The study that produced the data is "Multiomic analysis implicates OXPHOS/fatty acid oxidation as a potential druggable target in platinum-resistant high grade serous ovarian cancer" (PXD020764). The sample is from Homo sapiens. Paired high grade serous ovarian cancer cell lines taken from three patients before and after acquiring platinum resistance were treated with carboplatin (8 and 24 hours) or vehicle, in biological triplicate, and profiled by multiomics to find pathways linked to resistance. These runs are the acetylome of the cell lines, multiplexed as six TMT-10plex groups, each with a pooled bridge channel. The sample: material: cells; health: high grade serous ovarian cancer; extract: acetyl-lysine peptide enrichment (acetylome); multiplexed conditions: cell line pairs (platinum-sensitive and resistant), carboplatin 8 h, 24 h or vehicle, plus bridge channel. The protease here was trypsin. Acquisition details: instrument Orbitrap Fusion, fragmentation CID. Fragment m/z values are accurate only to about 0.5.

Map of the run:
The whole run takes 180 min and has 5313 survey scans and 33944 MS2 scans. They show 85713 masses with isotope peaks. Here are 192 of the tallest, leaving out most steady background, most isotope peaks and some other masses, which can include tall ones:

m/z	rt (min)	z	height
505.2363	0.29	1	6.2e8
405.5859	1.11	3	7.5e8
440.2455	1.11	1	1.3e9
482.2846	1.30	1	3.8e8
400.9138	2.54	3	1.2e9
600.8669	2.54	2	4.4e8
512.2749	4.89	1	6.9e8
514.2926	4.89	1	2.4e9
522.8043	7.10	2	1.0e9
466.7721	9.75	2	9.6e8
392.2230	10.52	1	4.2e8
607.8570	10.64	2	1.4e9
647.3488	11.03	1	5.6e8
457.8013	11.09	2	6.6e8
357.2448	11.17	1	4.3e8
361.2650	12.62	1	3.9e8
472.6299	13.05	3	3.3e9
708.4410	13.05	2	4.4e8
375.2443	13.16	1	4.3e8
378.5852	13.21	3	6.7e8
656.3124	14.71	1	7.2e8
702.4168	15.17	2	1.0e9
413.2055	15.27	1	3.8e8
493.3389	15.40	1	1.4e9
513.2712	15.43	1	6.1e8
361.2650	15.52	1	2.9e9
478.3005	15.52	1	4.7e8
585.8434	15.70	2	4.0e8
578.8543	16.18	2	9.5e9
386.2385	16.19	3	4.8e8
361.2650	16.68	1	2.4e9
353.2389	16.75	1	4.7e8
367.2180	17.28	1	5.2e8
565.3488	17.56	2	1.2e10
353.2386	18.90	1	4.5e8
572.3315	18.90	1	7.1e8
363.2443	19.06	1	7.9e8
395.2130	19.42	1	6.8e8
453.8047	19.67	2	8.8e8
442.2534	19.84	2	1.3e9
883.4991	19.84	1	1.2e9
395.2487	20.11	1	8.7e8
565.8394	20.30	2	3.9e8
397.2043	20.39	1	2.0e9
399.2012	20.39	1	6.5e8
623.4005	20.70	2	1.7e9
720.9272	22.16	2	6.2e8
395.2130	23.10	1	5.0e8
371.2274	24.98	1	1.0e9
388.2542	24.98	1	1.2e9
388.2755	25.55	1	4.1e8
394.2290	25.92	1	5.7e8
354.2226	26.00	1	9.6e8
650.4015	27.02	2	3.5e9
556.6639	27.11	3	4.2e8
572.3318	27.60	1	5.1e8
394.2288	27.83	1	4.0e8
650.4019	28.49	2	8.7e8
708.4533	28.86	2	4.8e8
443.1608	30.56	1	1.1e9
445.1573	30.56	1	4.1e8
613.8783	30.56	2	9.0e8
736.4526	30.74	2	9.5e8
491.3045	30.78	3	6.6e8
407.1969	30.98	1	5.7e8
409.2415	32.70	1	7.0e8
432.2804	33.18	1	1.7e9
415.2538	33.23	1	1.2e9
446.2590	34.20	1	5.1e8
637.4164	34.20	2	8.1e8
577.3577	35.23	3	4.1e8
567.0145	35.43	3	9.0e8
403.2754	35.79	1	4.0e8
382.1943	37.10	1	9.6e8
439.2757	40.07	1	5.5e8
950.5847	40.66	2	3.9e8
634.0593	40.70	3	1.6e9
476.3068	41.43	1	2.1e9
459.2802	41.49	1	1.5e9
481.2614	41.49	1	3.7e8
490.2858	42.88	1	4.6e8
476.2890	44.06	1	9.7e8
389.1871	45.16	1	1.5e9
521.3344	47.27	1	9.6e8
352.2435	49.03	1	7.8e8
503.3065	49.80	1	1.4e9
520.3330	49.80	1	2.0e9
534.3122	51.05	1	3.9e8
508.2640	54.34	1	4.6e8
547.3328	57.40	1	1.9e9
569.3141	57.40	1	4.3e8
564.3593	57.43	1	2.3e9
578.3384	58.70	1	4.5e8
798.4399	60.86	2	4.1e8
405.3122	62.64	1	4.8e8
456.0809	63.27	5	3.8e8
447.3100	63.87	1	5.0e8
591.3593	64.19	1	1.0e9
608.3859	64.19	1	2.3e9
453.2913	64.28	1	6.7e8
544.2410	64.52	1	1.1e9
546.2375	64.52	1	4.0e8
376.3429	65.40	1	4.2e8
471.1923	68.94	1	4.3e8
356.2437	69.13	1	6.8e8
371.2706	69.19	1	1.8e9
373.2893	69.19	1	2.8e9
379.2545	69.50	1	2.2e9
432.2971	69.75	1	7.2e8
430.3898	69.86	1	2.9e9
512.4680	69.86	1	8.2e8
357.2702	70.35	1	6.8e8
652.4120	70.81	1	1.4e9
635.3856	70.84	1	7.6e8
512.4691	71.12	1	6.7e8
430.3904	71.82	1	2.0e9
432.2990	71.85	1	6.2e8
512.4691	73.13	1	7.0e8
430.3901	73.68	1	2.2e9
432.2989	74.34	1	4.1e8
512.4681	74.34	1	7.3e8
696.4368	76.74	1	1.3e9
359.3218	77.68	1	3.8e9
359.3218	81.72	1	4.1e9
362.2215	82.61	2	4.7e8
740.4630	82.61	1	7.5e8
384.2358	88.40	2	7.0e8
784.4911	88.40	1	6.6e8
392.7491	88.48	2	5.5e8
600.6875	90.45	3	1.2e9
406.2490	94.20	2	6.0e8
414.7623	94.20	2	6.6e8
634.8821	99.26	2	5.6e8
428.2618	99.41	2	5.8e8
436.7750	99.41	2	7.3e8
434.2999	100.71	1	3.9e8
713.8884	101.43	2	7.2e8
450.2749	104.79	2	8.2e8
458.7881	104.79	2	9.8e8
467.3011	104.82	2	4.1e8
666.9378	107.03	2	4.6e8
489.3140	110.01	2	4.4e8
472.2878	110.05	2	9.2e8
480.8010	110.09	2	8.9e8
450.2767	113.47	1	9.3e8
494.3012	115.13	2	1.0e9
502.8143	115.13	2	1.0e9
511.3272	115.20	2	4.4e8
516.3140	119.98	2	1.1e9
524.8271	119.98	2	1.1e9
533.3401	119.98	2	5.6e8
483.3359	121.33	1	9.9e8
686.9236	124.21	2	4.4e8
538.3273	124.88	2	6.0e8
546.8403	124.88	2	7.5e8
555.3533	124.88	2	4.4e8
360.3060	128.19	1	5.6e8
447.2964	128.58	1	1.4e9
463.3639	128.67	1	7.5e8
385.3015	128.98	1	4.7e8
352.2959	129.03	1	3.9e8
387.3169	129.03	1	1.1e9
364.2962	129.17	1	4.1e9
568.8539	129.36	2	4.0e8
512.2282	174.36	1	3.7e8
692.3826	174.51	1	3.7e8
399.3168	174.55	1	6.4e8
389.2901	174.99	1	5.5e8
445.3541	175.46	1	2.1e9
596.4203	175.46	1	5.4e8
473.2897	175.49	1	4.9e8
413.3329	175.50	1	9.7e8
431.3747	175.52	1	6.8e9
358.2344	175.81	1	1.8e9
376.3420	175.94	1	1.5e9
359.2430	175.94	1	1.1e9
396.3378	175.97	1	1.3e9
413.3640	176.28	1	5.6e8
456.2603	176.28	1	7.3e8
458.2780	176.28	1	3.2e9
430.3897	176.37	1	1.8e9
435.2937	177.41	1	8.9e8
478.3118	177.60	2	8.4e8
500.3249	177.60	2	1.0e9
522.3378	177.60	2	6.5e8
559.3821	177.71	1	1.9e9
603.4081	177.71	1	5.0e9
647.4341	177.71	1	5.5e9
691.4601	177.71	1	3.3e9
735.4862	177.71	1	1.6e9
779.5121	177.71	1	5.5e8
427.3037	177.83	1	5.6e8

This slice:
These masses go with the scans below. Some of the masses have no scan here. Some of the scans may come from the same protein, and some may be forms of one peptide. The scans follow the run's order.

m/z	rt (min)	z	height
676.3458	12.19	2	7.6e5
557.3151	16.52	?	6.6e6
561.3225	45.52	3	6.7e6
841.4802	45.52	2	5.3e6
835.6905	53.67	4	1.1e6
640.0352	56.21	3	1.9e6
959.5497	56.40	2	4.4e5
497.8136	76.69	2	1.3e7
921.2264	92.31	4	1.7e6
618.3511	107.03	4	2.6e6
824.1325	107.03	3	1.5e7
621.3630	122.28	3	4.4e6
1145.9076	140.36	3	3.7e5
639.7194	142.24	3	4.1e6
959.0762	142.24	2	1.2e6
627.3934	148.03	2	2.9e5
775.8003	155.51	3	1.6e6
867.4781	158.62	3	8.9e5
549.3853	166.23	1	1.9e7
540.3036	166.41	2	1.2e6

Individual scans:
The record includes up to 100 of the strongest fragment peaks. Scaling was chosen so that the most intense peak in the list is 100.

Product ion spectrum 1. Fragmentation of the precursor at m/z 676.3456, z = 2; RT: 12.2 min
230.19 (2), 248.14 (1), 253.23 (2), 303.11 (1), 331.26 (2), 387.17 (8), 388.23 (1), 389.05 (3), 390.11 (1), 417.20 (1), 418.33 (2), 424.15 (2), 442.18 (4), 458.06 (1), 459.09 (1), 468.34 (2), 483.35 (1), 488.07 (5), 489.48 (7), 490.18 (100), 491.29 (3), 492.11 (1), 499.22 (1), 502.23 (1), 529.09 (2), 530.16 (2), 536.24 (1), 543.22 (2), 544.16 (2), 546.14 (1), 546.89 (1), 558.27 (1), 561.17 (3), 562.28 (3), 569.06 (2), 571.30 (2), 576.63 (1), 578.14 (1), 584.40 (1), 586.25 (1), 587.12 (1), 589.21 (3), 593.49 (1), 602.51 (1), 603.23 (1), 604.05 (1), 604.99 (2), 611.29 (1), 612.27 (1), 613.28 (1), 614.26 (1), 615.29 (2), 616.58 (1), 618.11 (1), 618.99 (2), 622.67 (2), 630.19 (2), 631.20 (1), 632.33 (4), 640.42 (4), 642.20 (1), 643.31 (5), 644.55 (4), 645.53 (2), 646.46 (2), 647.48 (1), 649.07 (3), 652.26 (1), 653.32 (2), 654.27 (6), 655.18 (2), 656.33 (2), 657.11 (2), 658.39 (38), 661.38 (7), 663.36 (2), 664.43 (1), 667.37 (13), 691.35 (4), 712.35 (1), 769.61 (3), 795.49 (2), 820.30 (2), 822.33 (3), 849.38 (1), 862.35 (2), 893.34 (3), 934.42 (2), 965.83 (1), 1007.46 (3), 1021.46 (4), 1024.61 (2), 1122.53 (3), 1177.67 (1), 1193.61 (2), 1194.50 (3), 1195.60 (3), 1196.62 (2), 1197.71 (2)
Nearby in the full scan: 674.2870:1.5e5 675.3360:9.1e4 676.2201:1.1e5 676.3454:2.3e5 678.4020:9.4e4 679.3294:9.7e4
Peaks accounted for: 667.37 -> parent-H2O++; 387.17 -> y6-H2O++ or y6-NH3++; 661.38 -> y5+; 643.31 -> y5-H2O+; 1021.46 -> y9+; 691.35 -> b5+; 442.18 -> y3-NH3+; 1007.46 -> b8+; 893.34 -> b7+; 822.33 -> b6+; 562.28 -> b4+; 663.36 -> a5+; 934.42 -> y8+
Likeliest peptide: (+229.16)-TSGSEMANK(+42.01)R (99%)
Source protein: Transcriptional regulator Kaiso (ZBTB33, Q86T24)

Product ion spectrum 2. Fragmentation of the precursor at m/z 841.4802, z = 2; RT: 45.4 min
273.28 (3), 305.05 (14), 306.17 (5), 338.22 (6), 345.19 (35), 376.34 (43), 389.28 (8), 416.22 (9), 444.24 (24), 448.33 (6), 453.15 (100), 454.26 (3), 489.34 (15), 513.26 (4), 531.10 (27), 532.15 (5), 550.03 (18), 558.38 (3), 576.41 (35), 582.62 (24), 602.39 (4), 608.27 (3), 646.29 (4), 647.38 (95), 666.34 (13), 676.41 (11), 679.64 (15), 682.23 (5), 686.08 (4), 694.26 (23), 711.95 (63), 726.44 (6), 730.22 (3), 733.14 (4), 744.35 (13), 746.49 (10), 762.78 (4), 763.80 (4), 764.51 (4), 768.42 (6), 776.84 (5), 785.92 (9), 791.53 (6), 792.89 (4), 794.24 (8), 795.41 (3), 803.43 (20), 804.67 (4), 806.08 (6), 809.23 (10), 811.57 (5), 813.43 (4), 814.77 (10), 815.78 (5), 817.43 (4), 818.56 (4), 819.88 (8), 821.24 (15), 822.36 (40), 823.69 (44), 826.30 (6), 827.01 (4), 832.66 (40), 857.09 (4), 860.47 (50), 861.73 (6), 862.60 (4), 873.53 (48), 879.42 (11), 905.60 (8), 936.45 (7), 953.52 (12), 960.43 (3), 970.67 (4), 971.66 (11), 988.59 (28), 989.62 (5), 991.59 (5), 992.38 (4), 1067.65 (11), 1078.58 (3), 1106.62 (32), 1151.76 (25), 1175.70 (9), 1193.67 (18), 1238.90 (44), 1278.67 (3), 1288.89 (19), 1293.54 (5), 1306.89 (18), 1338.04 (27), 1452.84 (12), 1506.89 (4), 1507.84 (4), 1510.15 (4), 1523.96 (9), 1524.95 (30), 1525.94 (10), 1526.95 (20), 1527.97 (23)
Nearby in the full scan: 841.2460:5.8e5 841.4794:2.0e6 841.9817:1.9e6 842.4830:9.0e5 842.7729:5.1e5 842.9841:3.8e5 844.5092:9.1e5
Peaks accounted for: 860.47 -> y6+; 1238.90 -> y9+; 376.34 -> y1+; 822.36 -> b5+; 832.66 -> parent-H2O++; 576.41 -> y3+; 345.19 -> b1+; 1106.62 -> b8+; 988.59 -> y7+; 531.10 -> b3+; 1151.76 -> y8+; 444.24 -> b2+; 694.26 -> b4+; 803.43 -> y5+; 1193.67 -> b9+; 1306.89 -> b10+; 489.34 -> y2+; 666.34 -> a4+; 676.41 -> b4-H2O+; 879.42 -> b6+; 746.49 -> y4+; 1175.70 -> b9-H2O+; 416.22 -> a2+; 936.45 -> b7+; 532.15 -> b3+ iso1; 989.62 -> y7+ iso1; 513.26 -> b3-H2O+; 970.67 -> y7-H2O+; 558.38 -> y3-H2O+; 1278.67 -> a10+; 1078.58 -> a8+
Likeliest peptide: (+229.16)-DVSYQGGK(+42.01)SIK(+229.16) (99%)
Source protein: Histone-lysine N-methyltransferase 2C (KMT2C, Q8NEZ4)

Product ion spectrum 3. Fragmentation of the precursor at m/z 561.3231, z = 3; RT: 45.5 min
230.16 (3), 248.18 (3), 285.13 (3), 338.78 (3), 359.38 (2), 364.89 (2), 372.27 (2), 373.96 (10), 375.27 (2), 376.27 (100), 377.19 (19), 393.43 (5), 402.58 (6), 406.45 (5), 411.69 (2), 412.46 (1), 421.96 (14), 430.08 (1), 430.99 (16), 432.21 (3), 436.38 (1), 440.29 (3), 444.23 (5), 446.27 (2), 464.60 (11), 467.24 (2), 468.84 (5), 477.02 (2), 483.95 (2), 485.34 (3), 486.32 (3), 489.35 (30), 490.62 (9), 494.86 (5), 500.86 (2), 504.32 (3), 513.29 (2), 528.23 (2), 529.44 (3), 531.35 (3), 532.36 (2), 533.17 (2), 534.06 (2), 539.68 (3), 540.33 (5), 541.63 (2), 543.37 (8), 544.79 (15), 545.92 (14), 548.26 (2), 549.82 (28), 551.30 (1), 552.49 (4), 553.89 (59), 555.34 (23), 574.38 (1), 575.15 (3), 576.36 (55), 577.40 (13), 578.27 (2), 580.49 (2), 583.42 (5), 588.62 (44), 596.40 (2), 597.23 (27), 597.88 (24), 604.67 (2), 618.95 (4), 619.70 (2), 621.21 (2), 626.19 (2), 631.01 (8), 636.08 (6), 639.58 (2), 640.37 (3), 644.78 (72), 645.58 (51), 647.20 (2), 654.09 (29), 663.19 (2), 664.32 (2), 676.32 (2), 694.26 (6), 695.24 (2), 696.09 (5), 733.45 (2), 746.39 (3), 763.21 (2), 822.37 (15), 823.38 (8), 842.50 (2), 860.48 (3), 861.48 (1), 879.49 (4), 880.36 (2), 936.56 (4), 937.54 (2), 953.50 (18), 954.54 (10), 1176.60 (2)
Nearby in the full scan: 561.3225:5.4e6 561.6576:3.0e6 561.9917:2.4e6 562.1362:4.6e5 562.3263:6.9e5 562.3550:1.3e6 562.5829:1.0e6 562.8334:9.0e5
The same neutral mass as scan 2, in a different charge state and at about the same time. Recurring here: scan 2's b5+, b6+, b7+, y1+, y2+, y3+, y4+ and y6+.
Peaks accounted for: 376.27 -> y1+; 644.78 -> b10-H2O++; 553.89 -> b8++; 576.36 -> y3+; 588.62 -> b9-H2O++; 489.35 -> y2+; 654.09 -> b10++; 597.23 -> b9++; 555.34 -> parent-H2O+++; 377.19 -> y1+ iso1; 430.99 -> y6++; 822.37 -> b5+; 544.79 -> b8-H2O++; 421.96 -> y6-H2O++; 577.40 -> y3+ iso1; 373.96 -> y4++; 823.38 -> b5+ iso1; 694.26 -> b4+; 494.86 -> y7++; 444.23 -> b2+; 468.84 -> b7++; 936.56 -> b7+; 879.49 -> b6+; 440.29 -> b6++; 746.39 -> y4+; 860.48 -> y6+; 531.35 -> b3+; 513.29 -> b3-H2O+; 695.24 -> b4+ iso1; 880.36 -> b6+ iso1; 937.54 -> b7+ iso1; 861.48 -> y6+ iso1
Likeliest peptide: (+229.16)-DVSYQGGK(+42.01)SIK(+229.16) (99%)
Source protein: Histone-lysine N-methyltransferase 2C (KMT2C, Q8NEZ4)

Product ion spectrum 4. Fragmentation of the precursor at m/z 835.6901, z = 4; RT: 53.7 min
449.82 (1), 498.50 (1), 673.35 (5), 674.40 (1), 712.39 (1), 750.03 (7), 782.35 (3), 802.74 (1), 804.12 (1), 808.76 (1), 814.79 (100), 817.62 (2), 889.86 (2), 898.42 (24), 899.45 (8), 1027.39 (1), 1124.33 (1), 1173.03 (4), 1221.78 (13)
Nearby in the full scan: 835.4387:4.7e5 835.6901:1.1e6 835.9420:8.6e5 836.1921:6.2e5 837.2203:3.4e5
Peaks accounted for: 814.79 -> y24+++; 898.42 -> b6+; 899.45 -> b6+ iso1; 750.03 -> y22+++; 673.35 -> b4+; 1173.03 -> y23++; 782.35 -> y23+++; 674.40 -> b4+ iso1
Likeliest peptide: (+229.16)-SVEQPQPPPPPPEEPGAPAPSPAAADK(+42.01)RPR selected as M+1 (60%)
Source protein: Histone-lysine N-methyltransferase 2C (KMT2C, Q8NEZ4), if the peptide is right

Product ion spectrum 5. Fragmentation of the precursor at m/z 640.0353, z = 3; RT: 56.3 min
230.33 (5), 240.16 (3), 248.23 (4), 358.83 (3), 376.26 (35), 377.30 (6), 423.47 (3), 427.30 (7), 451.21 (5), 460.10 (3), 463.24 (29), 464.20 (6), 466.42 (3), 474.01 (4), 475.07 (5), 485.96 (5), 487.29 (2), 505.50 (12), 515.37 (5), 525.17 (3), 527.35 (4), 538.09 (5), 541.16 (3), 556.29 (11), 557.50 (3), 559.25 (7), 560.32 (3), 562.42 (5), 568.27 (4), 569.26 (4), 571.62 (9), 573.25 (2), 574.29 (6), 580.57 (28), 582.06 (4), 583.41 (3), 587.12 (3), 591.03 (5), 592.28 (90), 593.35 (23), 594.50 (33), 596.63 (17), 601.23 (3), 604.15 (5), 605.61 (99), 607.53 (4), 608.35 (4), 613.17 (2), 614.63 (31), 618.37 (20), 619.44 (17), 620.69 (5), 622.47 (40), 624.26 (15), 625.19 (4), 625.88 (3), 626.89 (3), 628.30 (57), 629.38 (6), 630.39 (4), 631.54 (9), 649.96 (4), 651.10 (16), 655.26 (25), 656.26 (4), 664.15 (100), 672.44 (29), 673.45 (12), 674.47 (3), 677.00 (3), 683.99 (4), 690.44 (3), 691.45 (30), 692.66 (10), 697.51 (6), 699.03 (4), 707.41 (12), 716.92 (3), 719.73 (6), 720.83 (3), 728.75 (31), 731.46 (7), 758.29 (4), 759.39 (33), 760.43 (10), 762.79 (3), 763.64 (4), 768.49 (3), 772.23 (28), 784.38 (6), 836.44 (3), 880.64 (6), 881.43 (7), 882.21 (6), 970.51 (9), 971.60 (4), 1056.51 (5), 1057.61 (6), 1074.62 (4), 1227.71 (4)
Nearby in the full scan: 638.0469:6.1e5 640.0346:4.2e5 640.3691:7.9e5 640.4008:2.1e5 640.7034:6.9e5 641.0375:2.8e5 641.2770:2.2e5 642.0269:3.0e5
Peaks accounted for: 664.15 -> b10++; 592.28 -> y3+; 376.26 -> y1+; 759.39 -> b5+; 614.63 -> b9++; 728.75 -> b11++; 691.45 -> y4+; 672.44 -> b4+; 463.24 -> y2+; 580.57 -> y8++; 772.23 -> b12++; 593.35 -> y3+ iso1; 624.26 -> y9++; 673.45 -> b4+ iso1; 760.43 -> b5+ iso1; 970.51 -> b7+; 559.25 -> b3+; 1057.61 -> b8+; 574.29 -> y3-H2O+; 377.30 -> y1+ iso1; 464.20 -> y2+ iso1; 971.60 -> b7+ iso1; 1227.71 -> b9+; 560.32 -> b3+ iso1
Likeliest peptide: (+229.16)-TEVLSPNSK(+42.01)VESK(+229.16) (99%)
Source protein: Histone-lysine N-methyltransferase 2C (KMT2C, Q8NEZ4)

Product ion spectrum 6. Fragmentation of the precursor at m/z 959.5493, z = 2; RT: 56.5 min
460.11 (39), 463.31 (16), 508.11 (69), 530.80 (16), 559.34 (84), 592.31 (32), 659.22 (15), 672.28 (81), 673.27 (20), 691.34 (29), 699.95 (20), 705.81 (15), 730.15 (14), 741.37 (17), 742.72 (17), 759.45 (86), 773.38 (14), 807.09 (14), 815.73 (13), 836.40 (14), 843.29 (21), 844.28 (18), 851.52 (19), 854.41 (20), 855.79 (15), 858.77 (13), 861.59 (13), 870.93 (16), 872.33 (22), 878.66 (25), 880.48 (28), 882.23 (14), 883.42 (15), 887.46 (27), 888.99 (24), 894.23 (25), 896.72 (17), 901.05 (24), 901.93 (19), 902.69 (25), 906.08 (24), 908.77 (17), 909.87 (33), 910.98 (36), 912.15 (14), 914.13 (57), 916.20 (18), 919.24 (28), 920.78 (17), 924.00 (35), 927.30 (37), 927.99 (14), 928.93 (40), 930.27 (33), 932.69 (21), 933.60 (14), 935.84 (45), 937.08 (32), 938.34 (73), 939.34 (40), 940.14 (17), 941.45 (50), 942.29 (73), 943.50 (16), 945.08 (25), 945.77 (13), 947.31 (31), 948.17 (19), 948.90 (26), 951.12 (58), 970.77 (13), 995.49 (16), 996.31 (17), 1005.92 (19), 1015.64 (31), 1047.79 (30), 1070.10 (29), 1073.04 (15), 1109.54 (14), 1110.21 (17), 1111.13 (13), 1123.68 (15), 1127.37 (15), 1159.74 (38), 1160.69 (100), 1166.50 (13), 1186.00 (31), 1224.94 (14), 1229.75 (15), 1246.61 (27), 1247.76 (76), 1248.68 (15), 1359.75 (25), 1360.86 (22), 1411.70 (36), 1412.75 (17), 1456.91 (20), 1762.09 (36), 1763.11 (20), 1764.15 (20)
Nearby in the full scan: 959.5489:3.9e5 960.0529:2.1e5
Same neutral mass as scan 5, in a different charge state and at about the same time. Shared peaks include that scan's b3+, b4+, b5+, y2+, y3+ and y4+.
Peaks accounted for: 759.45 -> b5+; 559.34 -> b3+; 672.28 -> b4+; 460.11 -> b2+; 1159.74 -> y8+; 592.31 -> y3+; 691.34 -> y4+; 1246.61 -> y9+; 1359.75 -> y10+; 1360.86 -> y10+ iso1; 673.27 -> b4+ iso1; 741.37 -> b5-H2O+; 463.31 -> y2+; 730.15 -> y11++; 861.59 -> y5+
Likeliest peptide: (+229.16)-TEVLSPNSK(+42.01)VESK(+229.16) (99%)
Source protein: Histone-lysine N-methyltransferase 2C (KMT2C, Q8NEZ4)

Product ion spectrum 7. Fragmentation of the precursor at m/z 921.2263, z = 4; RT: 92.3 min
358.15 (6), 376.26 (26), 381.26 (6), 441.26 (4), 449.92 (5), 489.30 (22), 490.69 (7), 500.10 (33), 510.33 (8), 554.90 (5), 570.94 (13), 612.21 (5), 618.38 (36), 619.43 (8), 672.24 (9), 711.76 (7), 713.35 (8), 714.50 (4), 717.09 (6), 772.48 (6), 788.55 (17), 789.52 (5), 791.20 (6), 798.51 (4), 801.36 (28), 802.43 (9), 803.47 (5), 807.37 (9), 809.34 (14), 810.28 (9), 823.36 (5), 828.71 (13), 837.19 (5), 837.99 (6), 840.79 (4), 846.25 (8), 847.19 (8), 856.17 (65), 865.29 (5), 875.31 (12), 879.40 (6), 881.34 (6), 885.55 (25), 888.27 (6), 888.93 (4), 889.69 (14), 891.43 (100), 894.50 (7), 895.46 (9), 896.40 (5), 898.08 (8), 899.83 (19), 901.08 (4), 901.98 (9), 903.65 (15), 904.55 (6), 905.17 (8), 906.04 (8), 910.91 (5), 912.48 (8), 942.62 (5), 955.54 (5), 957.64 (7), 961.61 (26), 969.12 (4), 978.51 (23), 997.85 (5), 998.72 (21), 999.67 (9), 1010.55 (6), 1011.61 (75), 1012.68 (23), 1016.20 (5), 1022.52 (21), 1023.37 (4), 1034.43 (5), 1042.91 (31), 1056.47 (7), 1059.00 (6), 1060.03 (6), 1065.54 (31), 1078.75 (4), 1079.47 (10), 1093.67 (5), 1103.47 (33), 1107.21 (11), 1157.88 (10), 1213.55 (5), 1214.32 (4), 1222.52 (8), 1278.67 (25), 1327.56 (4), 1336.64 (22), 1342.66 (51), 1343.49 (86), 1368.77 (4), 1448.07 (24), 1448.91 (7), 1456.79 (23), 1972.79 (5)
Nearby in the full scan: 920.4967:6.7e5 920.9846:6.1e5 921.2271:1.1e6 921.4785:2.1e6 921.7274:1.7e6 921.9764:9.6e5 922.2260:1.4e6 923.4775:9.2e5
Peaks accounted for: 891.43 -> y18+++; 1011.61 -> b7+; 856.17 -> y10++; 1342.66 -> b19++; 618.38 -> y3+; 500.10 -> y6++; 1042.91 -> y13++; 1065.54 -> b23+++; 801.36 -> b5+; 376.26 -> y1+; 1448.07 -> b21++; 1012.68 -> b7+ iso1; 978.51 -> y12++; 1336.64 -> y18++; 489.30 -> y2+; 998.72 -> y6+; 1022.52 -> b22+++; 788.55 -> y4+; 1107.21 -> y14++; 1157.88 -> y15++; 999.67 -> y6+ iso1; 802.43 -> b5+ iso1; 672.24 -> b4+; 619.43 -> y3+ iso1; 789.52 -> y4+ iso1; 969.12 -> y12-H2O++; 1368.77 -> b10+
Likeliest peptide: (+229.16)-EPSEEPLPMETEEEDPK(+229.16)EEPIK(+42.01)EIK(+229.16) (99%)
Source protein: Transcription elongation regulator 1 (TCERG1, O14776)

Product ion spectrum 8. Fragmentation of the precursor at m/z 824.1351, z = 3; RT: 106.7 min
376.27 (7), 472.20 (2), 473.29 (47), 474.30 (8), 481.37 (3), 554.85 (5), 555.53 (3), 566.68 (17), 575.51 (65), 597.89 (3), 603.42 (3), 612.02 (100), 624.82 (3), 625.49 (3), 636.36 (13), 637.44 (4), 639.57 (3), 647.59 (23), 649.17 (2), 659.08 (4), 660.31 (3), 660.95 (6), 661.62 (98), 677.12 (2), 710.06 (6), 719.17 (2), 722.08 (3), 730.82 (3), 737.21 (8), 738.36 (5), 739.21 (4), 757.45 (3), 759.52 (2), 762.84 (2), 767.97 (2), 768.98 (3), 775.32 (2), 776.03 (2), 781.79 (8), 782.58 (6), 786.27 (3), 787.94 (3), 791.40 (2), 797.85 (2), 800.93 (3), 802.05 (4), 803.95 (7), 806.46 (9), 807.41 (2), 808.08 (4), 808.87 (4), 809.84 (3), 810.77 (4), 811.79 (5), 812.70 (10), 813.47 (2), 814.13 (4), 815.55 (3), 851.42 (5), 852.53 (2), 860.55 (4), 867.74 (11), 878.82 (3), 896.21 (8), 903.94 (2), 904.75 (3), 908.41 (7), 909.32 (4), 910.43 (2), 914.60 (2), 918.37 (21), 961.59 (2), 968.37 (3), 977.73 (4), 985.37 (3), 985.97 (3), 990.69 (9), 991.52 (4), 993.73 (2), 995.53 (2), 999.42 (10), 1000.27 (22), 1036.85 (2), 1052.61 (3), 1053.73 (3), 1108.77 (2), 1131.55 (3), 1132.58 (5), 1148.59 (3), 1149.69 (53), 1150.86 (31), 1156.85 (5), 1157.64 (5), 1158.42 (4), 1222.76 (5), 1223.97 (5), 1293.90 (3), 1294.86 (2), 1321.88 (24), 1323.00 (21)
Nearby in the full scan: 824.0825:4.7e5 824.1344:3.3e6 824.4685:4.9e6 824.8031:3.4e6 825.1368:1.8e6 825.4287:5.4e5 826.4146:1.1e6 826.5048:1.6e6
Peaks accounted for: 612.02 -> b8++; 661.62 -> b9++; 575.51 -> y9++; 1149.69 -> y9+; 473.29 -> y2+; 1150.86 -> y9+ iso1; 1321.88 -> b9+; 918.37 -> b15++; 1323.00 -> b9+ iso1; 566.68 -> y9-H2O++ or y9-NH3++; 636.36 -> y3+; 867.74 -> b14++; 999.42 -> b16++; 990.69 -> b16-H2O++; 474.30 -> y2+ iso1; 781.79 -> b12++; 376.27 -> y1+; 908.41 -> y6+; 1222.76 -> b8+; 851.42 -> y5+; 909.32 -> y6+ iso1; 860.55 -> b5+; 637.44 -> y3+ iso1; 1052.61 -> y8+; 995.53 -> y7+; 1108.77 -> b7+; 852.53 -> y5+ iso1; 961.59 -> b6+
Likeliest peptide: (+229.16)-RTLLFTFNVPGSGNTYPK(+229.16) (99%)
Source protein: PAT complex subunit CCDC47 (CCDC47, Q96A33)

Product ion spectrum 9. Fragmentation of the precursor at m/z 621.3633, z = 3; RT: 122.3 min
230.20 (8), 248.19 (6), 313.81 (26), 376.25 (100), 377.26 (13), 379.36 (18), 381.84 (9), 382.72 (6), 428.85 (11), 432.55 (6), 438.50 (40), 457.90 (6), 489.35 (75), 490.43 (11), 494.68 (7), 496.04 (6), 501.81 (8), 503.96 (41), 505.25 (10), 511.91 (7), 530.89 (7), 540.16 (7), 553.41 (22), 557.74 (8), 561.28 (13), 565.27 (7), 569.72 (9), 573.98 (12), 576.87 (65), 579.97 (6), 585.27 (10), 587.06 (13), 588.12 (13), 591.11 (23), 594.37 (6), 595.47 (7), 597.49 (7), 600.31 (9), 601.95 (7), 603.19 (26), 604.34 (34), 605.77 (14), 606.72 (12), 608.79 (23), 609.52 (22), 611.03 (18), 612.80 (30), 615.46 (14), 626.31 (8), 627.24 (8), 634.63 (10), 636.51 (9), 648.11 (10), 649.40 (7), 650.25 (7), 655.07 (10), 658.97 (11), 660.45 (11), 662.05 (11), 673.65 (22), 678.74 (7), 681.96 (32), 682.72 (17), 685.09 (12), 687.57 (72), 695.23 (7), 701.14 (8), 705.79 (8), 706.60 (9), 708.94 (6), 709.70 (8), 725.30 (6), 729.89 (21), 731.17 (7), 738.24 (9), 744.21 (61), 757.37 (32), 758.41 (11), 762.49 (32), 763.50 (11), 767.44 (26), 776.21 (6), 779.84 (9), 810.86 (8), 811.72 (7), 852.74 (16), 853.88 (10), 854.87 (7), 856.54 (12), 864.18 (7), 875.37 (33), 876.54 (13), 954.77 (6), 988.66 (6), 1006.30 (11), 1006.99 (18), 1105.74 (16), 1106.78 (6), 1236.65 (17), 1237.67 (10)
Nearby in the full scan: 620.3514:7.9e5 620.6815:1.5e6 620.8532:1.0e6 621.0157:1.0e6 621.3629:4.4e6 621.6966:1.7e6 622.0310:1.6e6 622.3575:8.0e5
Peaks accounted for: 376.25 -> y1+; 489.35 -> y2+; 687.57 -> b10++; 744.21 -> b11++; 503.96 -> b7++; 438.50 -> b6++; 875.37 -> b6+; 762.49 -> b5+; 757.37 -> y4+; 313.81 -> y3++; 553.41 -> b8++; 379.36 -> y4++; 1236.65 -> b9+; 1105.74 -> b8+; 876.54 -> b6+ iso1; 377.26 -> y1+ iso1; 856.54 -> y5+; 763.50 -> b5+ iso1; 490.43 -> y2+ iso1; 758.41 -> y4+ iso1; 1237.67 -> b9+ iso1; 626.31 -> y3+; 597.49 -> b4-H2O+; 1106.78 -> b8+ iso1
Likeliest peptide: (+229.16)-NGTLFIMVMHIK(+229.16) (99%)
Source protein: Phosphatidylinositol 4-phosphate 3-kinase C2 domain-containing subunit alpha (PIK3C2A, O00443)

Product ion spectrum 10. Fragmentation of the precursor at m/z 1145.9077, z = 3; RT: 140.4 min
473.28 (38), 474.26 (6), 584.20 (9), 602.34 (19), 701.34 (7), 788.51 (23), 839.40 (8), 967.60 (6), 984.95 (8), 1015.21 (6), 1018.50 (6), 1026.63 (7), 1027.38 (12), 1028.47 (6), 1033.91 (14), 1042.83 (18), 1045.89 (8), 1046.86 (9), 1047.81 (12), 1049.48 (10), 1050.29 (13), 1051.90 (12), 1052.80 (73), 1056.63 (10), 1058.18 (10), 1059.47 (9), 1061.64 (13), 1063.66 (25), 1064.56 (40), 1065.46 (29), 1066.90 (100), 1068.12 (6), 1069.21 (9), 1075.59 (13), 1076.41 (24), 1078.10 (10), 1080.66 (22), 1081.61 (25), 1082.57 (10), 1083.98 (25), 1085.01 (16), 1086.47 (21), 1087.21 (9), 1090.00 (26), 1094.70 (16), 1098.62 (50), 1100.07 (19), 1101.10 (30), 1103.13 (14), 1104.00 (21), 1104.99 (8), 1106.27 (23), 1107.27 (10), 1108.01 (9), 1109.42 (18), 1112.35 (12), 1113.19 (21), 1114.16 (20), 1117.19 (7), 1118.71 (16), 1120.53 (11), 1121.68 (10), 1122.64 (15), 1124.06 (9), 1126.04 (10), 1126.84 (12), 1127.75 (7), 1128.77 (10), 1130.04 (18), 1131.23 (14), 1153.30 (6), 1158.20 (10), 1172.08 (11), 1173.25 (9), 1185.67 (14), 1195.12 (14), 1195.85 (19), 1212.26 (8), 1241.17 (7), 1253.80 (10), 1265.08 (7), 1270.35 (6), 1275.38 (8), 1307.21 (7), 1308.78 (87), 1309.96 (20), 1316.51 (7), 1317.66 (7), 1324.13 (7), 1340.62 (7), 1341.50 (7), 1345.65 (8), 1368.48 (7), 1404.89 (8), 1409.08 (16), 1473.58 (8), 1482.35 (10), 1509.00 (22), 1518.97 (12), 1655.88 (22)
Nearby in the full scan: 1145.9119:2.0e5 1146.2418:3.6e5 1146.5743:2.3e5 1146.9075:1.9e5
Peaks accounted for: 1308.78 -> b9+; 1064.56 -> y16++; 473.28 -> y2+; 788.51 -> y5+; 1080.66 -> b7+; 1309.96 -> b9+ iso1; 602.34 -> y3+; 1195.12 -> b18++; 1518.97 -> b11+; 1482.35 -> b23++; 1275.38 -> b19++; 1404.89 -> y10+; 1368.48 -> b21++; 701.34 -> y4+; 474.26 -> y2+ iso1; 967.60 -> b6+
Likeliest peptide: (+229.16)-SMFNEELDLPIDDK(+42.01)LDNQC(+57.02)VSVEPK(+229.16) (99%)
Source protein: Histone-lysine N-methyltransferase 2C (KMT2C, Q8NEZ4)

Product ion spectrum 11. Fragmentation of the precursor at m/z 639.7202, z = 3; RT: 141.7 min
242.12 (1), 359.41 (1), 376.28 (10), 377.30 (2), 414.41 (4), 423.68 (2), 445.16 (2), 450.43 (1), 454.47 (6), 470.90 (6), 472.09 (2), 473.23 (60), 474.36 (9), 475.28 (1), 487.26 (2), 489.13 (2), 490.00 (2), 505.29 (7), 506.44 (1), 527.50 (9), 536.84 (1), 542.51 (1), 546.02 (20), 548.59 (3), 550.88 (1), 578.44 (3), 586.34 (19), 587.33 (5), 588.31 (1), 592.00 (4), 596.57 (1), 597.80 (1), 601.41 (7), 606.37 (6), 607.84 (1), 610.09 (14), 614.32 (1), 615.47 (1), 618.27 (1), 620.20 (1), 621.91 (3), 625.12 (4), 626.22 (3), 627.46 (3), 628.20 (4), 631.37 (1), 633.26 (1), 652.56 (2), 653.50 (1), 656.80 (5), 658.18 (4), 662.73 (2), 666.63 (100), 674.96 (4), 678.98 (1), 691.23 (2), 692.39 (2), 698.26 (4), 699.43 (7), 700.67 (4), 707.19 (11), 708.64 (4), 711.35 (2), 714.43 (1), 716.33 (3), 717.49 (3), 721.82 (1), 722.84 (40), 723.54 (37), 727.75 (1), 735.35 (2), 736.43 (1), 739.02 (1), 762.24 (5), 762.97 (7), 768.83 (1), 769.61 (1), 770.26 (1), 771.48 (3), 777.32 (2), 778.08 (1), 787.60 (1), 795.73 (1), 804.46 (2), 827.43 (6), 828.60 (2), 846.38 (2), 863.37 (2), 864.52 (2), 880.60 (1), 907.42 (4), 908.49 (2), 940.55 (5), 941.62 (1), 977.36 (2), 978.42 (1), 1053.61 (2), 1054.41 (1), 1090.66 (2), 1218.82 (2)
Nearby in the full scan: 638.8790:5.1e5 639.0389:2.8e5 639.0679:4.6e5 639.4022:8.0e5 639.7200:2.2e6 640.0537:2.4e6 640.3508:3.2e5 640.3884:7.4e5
Peaks accounted for: 666.63 -> b9++; 473.23 -> y2+; 722.84 -> b10++; 546.02 -> b7++; 586.34 -> y3+; 610.09 -> b8++; 376.28 -> y1+; 527.50 -> y7++; 474.36 -> y2+ iso1; 699.43 -> y4+; 470.90 -> y6++; 827.43 -> y5+; 587.33 -> y3+ iso1; 940.55 -> y6+; 698.26 -> b4-H2O+; 414.41 -> y5++; 771.48 -> b11++; 716.33 -> b4+; 828.60 -> y5+ iso1; 863.37 -> b5+; 489.13 -> b6++; 377.30 -> y1+ iso1; 941.62 -> y6+ iso1
Likeliest peptide: (+229.16)-NMLQFNLQILPK(+229.16) (99%)
Source protein: Eukaryotic translation initiation factor 3 subunit D (EIF3D, O15371)

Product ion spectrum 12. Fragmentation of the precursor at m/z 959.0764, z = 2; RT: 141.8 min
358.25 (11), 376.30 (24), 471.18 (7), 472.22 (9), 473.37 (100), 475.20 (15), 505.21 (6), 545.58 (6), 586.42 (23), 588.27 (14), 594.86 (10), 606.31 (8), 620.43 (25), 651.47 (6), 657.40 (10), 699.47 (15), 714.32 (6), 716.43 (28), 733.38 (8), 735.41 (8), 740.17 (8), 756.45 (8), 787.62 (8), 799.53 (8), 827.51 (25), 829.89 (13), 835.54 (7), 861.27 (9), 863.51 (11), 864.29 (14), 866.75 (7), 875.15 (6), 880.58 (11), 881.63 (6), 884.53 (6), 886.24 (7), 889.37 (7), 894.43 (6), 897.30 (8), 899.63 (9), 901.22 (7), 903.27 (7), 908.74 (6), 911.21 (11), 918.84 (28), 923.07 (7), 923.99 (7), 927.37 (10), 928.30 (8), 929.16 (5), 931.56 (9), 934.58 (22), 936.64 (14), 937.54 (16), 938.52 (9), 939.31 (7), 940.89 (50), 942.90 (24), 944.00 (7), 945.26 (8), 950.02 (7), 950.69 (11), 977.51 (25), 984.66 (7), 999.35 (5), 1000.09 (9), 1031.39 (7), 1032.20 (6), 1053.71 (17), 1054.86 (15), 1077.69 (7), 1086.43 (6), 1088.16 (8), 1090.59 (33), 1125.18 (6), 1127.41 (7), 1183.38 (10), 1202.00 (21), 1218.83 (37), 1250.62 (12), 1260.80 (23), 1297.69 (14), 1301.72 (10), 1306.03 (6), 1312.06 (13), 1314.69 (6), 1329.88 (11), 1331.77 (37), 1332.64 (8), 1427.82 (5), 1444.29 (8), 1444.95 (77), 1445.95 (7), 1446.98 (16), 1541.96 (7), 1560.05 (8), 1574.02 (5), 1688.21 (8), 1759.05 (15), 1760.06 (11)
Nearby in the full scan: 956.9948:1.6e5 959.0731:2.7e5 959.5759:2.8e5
The same neutral mass as scan 11, at another charge and at about the same time. The peaks in common include that scan's b4+, b5+, y1+, y2+, y3+, y5+ and y6+.
Peaks accounted for: 473.37 -> y2+; 1444.95 -> b10+; 940.89 -> y6+; 1331.77 -> b9+; 1218.83 -> b8+; 1090.59 -> b7+; 716.43 -> b4+; 977.51 -> b6+; 827.51 -> y5+; 376.30 -> y1+; 586.42 -> y3+; 1202.00 -> y8+; 475.20 -> b2+; 699.47 -> y4+ or b4-NH3+; 588.27 -> b3+; 1329.88 -> y9+; 863.51 -> b5+; 358.25 -> y1-H2O+; 787.62 -> y11++; 1332.64 -> b9+ iso1; 835.54 -> a5+; 1541.96 -> b11+; 950.02 -> parent-H2O++; 1445.95 -> b10+ iso1; 1314.69 -> b9-NH3+; 1427.82 -> b10-NH3+; 1574.02 -> y11+
Likeliest peptide: (+229.16)-NMLQFNLQILPK(+229.16) (99%)
Source protein: Eukaryotic translation initiation factor 3 subunit D (EIF3D, O15371)

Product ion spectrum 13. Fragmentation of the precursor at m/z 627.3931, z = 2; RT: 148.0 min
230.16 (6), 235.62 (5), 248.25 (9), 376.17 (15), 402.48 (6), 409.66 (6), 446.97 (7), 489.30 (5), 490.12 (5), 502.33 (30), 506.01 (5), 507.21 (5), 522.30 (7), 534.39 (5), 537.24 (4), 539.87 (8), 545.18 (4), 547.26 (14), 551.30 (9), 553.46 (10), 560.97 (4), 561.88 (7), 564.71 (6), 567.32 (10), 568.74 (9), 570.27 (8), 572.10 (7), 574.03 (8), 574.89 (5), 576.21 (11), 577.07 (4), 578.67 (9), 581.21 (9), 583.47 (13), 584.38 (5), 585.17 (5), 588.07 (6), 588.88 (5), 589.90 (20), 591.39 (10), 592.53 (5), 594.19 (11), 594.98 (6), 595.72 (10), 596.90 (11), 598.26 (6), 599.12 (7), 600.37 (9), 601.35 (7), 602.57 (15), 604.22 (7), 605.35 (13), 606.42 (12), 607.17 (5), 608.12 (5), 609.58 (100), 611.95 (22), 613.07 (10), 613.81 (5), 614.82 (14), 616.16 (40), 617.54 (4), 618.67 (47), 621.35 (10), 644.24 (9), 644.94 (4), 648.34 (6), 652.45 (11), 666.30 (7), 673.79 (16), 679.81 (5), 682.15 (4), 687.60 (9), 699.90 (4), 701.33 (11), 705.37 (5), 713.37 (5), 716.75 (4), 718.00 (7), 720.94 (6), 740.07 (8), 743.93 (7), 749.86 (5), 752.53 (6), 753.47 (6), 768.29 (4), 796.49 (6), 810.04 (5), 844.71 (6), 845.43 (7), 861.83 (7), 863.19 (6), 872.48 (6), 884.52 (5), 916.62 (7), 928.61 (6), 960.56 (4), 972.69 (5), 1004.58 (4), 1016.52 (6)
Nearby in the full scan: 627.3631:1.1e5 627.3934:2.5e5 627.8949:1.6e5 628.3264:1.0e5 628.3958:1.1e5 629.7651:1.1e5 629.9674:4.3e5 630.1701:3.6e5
Peaks accounted for: no ion series assigned
Likeliest peptide: none found

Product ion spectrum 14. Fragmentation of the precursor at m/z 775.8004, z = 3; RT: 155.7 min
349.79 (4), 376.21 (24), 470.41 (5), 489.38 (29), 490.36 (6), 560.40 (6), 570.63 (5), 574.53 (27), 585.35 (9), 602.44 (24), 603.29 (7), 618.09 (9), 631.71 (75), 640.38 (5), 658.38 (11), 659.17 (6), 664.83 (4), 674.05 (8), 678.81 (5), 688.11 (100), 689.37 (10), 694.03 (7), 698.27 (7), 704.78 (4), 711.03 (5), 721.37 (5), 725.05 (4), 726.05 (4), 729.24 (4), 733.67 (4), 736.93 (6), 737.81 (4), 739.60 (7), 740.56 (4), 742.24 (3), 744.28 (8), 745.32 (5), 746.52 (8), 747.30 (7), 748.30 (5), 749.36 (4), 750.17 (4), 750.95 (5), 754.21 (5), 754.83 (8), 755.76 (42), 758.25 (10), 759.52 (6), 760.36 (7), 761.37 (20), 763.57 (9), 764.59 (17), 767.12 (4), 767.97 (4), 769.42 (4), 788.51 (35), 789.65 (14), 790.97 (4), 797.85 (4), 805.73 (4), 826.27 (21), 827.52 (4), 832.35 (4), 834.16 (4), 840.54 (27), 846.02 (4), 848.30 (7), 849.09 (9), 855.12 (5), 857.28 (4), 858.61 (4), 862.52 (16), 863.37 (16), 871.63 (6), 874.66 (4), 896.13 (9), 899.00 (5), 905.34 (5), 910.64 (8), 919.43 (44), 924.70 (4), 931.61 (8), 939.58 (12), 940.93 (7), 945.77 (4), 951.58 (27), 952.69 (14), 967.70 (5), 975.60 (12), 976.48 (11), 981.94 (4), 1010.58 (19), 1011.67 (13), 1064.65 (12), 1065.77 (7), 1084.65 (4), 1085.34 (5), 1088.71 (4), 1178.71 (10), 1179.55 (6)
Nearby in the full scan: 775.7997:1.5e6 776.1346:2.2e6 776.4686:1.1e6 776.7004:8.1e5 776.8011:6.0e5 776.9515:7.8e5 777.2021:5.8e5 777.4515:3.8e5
Peaks accounted for: 688.11 -> b11++; 631.71 -> b10++; 919.43 -> b14++; 788.51 -> y4+; 489.38 -> y2+; 574.53 -> b9++; 951.58 -> y5+; 602.44 -> y3+; 376.21 -> y1+; 1010.58 -> b8+; 952.69 -> y5+ iso1; 789.65 -> y4+ iso1; 1011.67 -> b8+ iso1; 1064.65 -> y6+; 939.58 -> b7+; 975.60 -> b15++; 658.38 -> y8++; 1178.71 -> y7+; 585.35 -> b4+; 603.29 -> y3+ iso1; 1065.77 -> y6+ iso1; 490.36 -> y2+ iso1; 1179.55 -> y7+ iso1
Likeliest peptide: (+229.16)-ALGNIQIAHNLYWLLK(+229.16) (99%)
Source protein: Phosphatidylinositol 4-phosphate 3-kinase C2 domain-containing subunit alpha (PIK3C2A, O00443)

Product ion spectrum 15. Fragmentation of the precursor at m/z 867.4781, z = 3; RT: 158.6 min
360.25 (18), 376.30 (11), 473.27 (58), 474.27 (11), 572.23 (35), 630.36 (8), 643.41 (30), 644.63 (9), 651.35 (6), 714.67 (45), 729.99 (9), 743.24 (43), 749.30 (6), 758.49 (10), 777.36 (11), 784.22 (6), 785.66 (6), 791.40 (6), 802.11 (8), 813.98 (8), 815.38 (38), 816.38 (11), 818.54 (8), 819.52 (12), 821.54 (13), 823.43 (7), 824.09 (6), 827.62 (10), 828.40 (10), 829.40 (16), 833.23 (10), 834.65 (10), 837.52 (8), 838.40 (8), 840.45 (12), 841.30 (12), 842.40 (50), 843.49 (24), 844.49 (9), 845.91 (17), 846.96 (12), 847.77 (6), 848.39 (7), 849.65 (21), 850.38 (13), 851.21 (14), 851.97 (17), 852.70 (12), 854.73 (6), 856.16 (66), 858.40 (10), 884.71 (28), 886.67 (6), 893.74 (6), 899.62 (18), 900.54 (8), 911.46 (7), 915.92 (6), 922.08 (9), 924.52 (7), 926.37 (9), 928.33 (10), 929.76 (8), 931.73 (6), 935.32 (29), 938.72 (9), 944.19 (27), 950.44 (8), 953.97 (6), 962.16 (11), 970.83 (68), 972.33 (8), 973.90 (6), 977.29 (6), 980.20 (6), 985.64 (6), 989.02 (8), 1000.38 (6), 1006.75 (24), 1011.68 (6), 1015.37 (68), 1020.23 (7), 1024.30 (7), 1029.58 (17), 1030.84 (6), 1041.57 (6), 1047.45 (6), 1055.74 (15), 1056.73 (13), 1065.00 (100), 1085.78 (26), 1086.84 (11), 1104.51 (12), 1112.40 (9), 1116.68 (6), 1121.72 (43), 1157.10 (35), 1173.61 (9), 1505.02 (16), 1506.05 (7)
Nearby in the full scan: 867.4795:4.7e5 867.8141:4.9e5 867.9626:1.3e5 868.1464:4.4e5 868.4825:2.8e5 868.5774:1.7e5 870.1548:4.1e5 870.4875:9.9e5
Peaks accounted for: 1065.00 -> b20++; 970.83 -> b18-H2O++; 1015.37 -> b19++; 473.27 -> y4+; 842.40 -> b6+; 714.67 -> b12++; 743.24 -> b13++ or b5+; 815.38 -> y8+; 1157.10 -> b22++; 572.23 -> y5+; 643.41 -> y6+; 884.71 -> b16-H2O++; 944.19 -> b17++; 1085.78 -> b8+; 843.49 -> b6+ iso1; 360.25 -> y3+; 899.62 -> b7+; 1029.58 -> y10+; 1055.74 -> b20-H2O++; 474.27 -> y4+ iso1; 1086.84 -> b8+ iso1; 777.36 -> b14-H2O++; 816.38 -> y8+ iso1; 758.49 -> y16++; 928.33 -> y9+; 729.99 -> y15++; 1173.61 -> y12+; 630.36 -> b4+; 900.54 -> b7+ iso1; 929.76 -> y19++; 911.46 -> y9-NH3+; 1011.68 -> y10-H2O+; 893.74 -> b16++; 1116.68 -> y11+
Likeliest peptide: (+229.16)-LGVMLVGWGGNNGSTLTAAVLANR (99%)
Source protein: Inositol-3-phosphate synthase 1 (ISYNA1, Q9NPH2)

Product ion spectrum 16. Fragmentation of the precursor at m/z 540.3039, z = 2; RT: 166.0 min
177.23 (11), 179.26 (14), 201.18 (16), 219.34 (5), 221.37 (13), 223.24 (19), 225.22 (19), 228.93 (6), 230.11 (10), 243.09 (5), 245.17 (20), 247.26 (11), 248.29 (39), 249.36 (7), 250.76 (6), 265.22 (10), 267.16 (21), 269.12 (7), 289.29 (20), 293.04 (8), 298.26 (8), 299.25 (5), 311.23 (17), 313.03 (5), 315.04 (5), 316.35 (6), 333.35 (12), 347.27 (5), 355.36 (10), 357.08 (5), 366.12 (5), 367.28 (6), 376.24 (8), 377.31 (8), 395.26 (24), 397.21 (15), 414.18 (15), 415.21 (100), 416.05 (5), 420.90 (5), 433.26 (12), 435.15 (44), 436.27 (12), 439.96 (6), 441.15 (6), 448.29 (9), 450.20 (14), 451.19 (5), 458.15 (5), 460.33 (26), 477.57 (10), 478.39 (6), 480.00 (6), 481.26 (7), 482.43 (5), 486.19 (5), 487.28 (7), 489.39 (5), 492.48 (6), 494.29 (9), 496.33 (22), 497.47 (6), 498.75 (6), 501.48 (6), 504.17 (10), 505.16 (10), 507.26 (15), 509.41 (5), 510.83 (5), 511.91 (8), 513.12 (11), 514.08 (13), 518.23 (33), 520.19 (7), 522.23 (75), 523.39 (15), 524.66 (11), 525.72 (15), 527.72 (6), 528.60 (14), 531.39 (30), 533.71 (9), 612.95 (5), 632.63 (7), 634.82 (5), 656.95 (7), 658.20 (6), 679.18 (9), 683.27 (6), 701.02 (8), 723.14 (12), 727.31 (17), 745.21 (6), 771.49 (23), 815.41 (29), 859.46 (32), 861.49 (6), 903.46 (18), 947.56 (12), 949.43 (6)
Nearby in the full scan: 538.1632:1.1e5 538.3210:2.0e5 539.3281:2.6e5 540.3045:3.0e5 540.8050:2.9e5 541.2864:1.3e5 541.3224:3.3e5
Peaks accounted for: no ion series assigned
Likeliest peptide: none found

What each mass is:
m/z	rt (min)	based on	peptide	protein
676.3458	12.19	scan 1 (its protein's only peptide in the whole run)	(+229.16)-TSGSEMANK(+42.01)R	ZBTB33 (rests on one peptide)
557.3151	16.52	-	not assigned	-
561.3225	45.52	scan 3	(+229.16)-DVSYQGGK(+42.01)SIK(+229.16)	KMT2C
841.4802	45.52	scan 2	(+229.16)-DVSYQGGK(+42.01)SIK(+229.16)	KMT2C
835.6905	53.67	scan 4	(+229.16)-SVEQPQPPPPPPEEPGAPAPSPAAADK(+42.01)RPR selected as M+1 (uncertain)	KMT2C, if the peptide is right
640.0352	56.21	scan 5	(+229.16)-TEVLSPNSK(+42.01)VESK(+229.16)	KMT2C
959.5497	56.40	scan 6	(+229.16)-TEVLSPNSK(+42.01)VESK(+229.16)	KMT2C
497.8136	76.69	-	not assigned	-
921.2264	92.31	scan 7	(+229.16)-EPSEEPLPMETEEEDPK(+229.16)EEPIK(+42.01)EIK(+229.16)	TCERG1
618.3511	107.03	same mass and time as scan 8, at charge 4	(+229.16)-RTLLFTFNVPGSGNTYPK(+229.16)	CCDC47
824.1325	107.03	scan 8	(+229.16)-RTLLFTFNVPGSGNTYPK(+229.16)	CCDC47
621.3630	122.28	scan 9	(+229.16)-NGTLFIMVMHIK(+229.16)	PIK3C2A
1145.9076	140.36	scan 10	(+229.16)-SMFNEELDLPIDDK(+42.01)LDNQC(+57.02)VSVEPK(+229.16)	KMT2C
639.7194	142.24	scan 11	(+229.16)-NMLQFNLQILPK(+229.16)	EIF3D
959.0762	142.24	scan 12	(+229.16)-NMLQFNLQILPK(+229.16)	EIF3D
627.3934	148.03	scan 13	not assigned	-
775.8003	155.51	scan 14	(+229.16)-ALGNIQIAHNLYWLLK(+229.16)	PIK3C2A
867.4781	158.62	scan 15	(+229.16)-LGVMLVGWGGNNGSTLTAAVLANR	ISYNA1
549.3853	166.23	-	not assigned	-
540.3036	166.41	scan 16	not assigned	-

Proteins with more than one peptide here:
- Scans 2, 3, 5, 6 and 10: 3 peptides of Histone-lysine N-methyltransferase 2C (KMT2C, Q8NEZ4). These scans cover residues 751-761, 2771-2795 and 2824-2836 of its 4911 residues. Scan 4 may belong here too.
- Scans 9 and 14: 2 peptides of Phosphatidylinositol 4-phosphate 3-kinase C2 domain-containing subunit alpha (PIK3C2A, O00443). These scans cover residues 1000-1015 and 1571-1582 of its 1686 residues.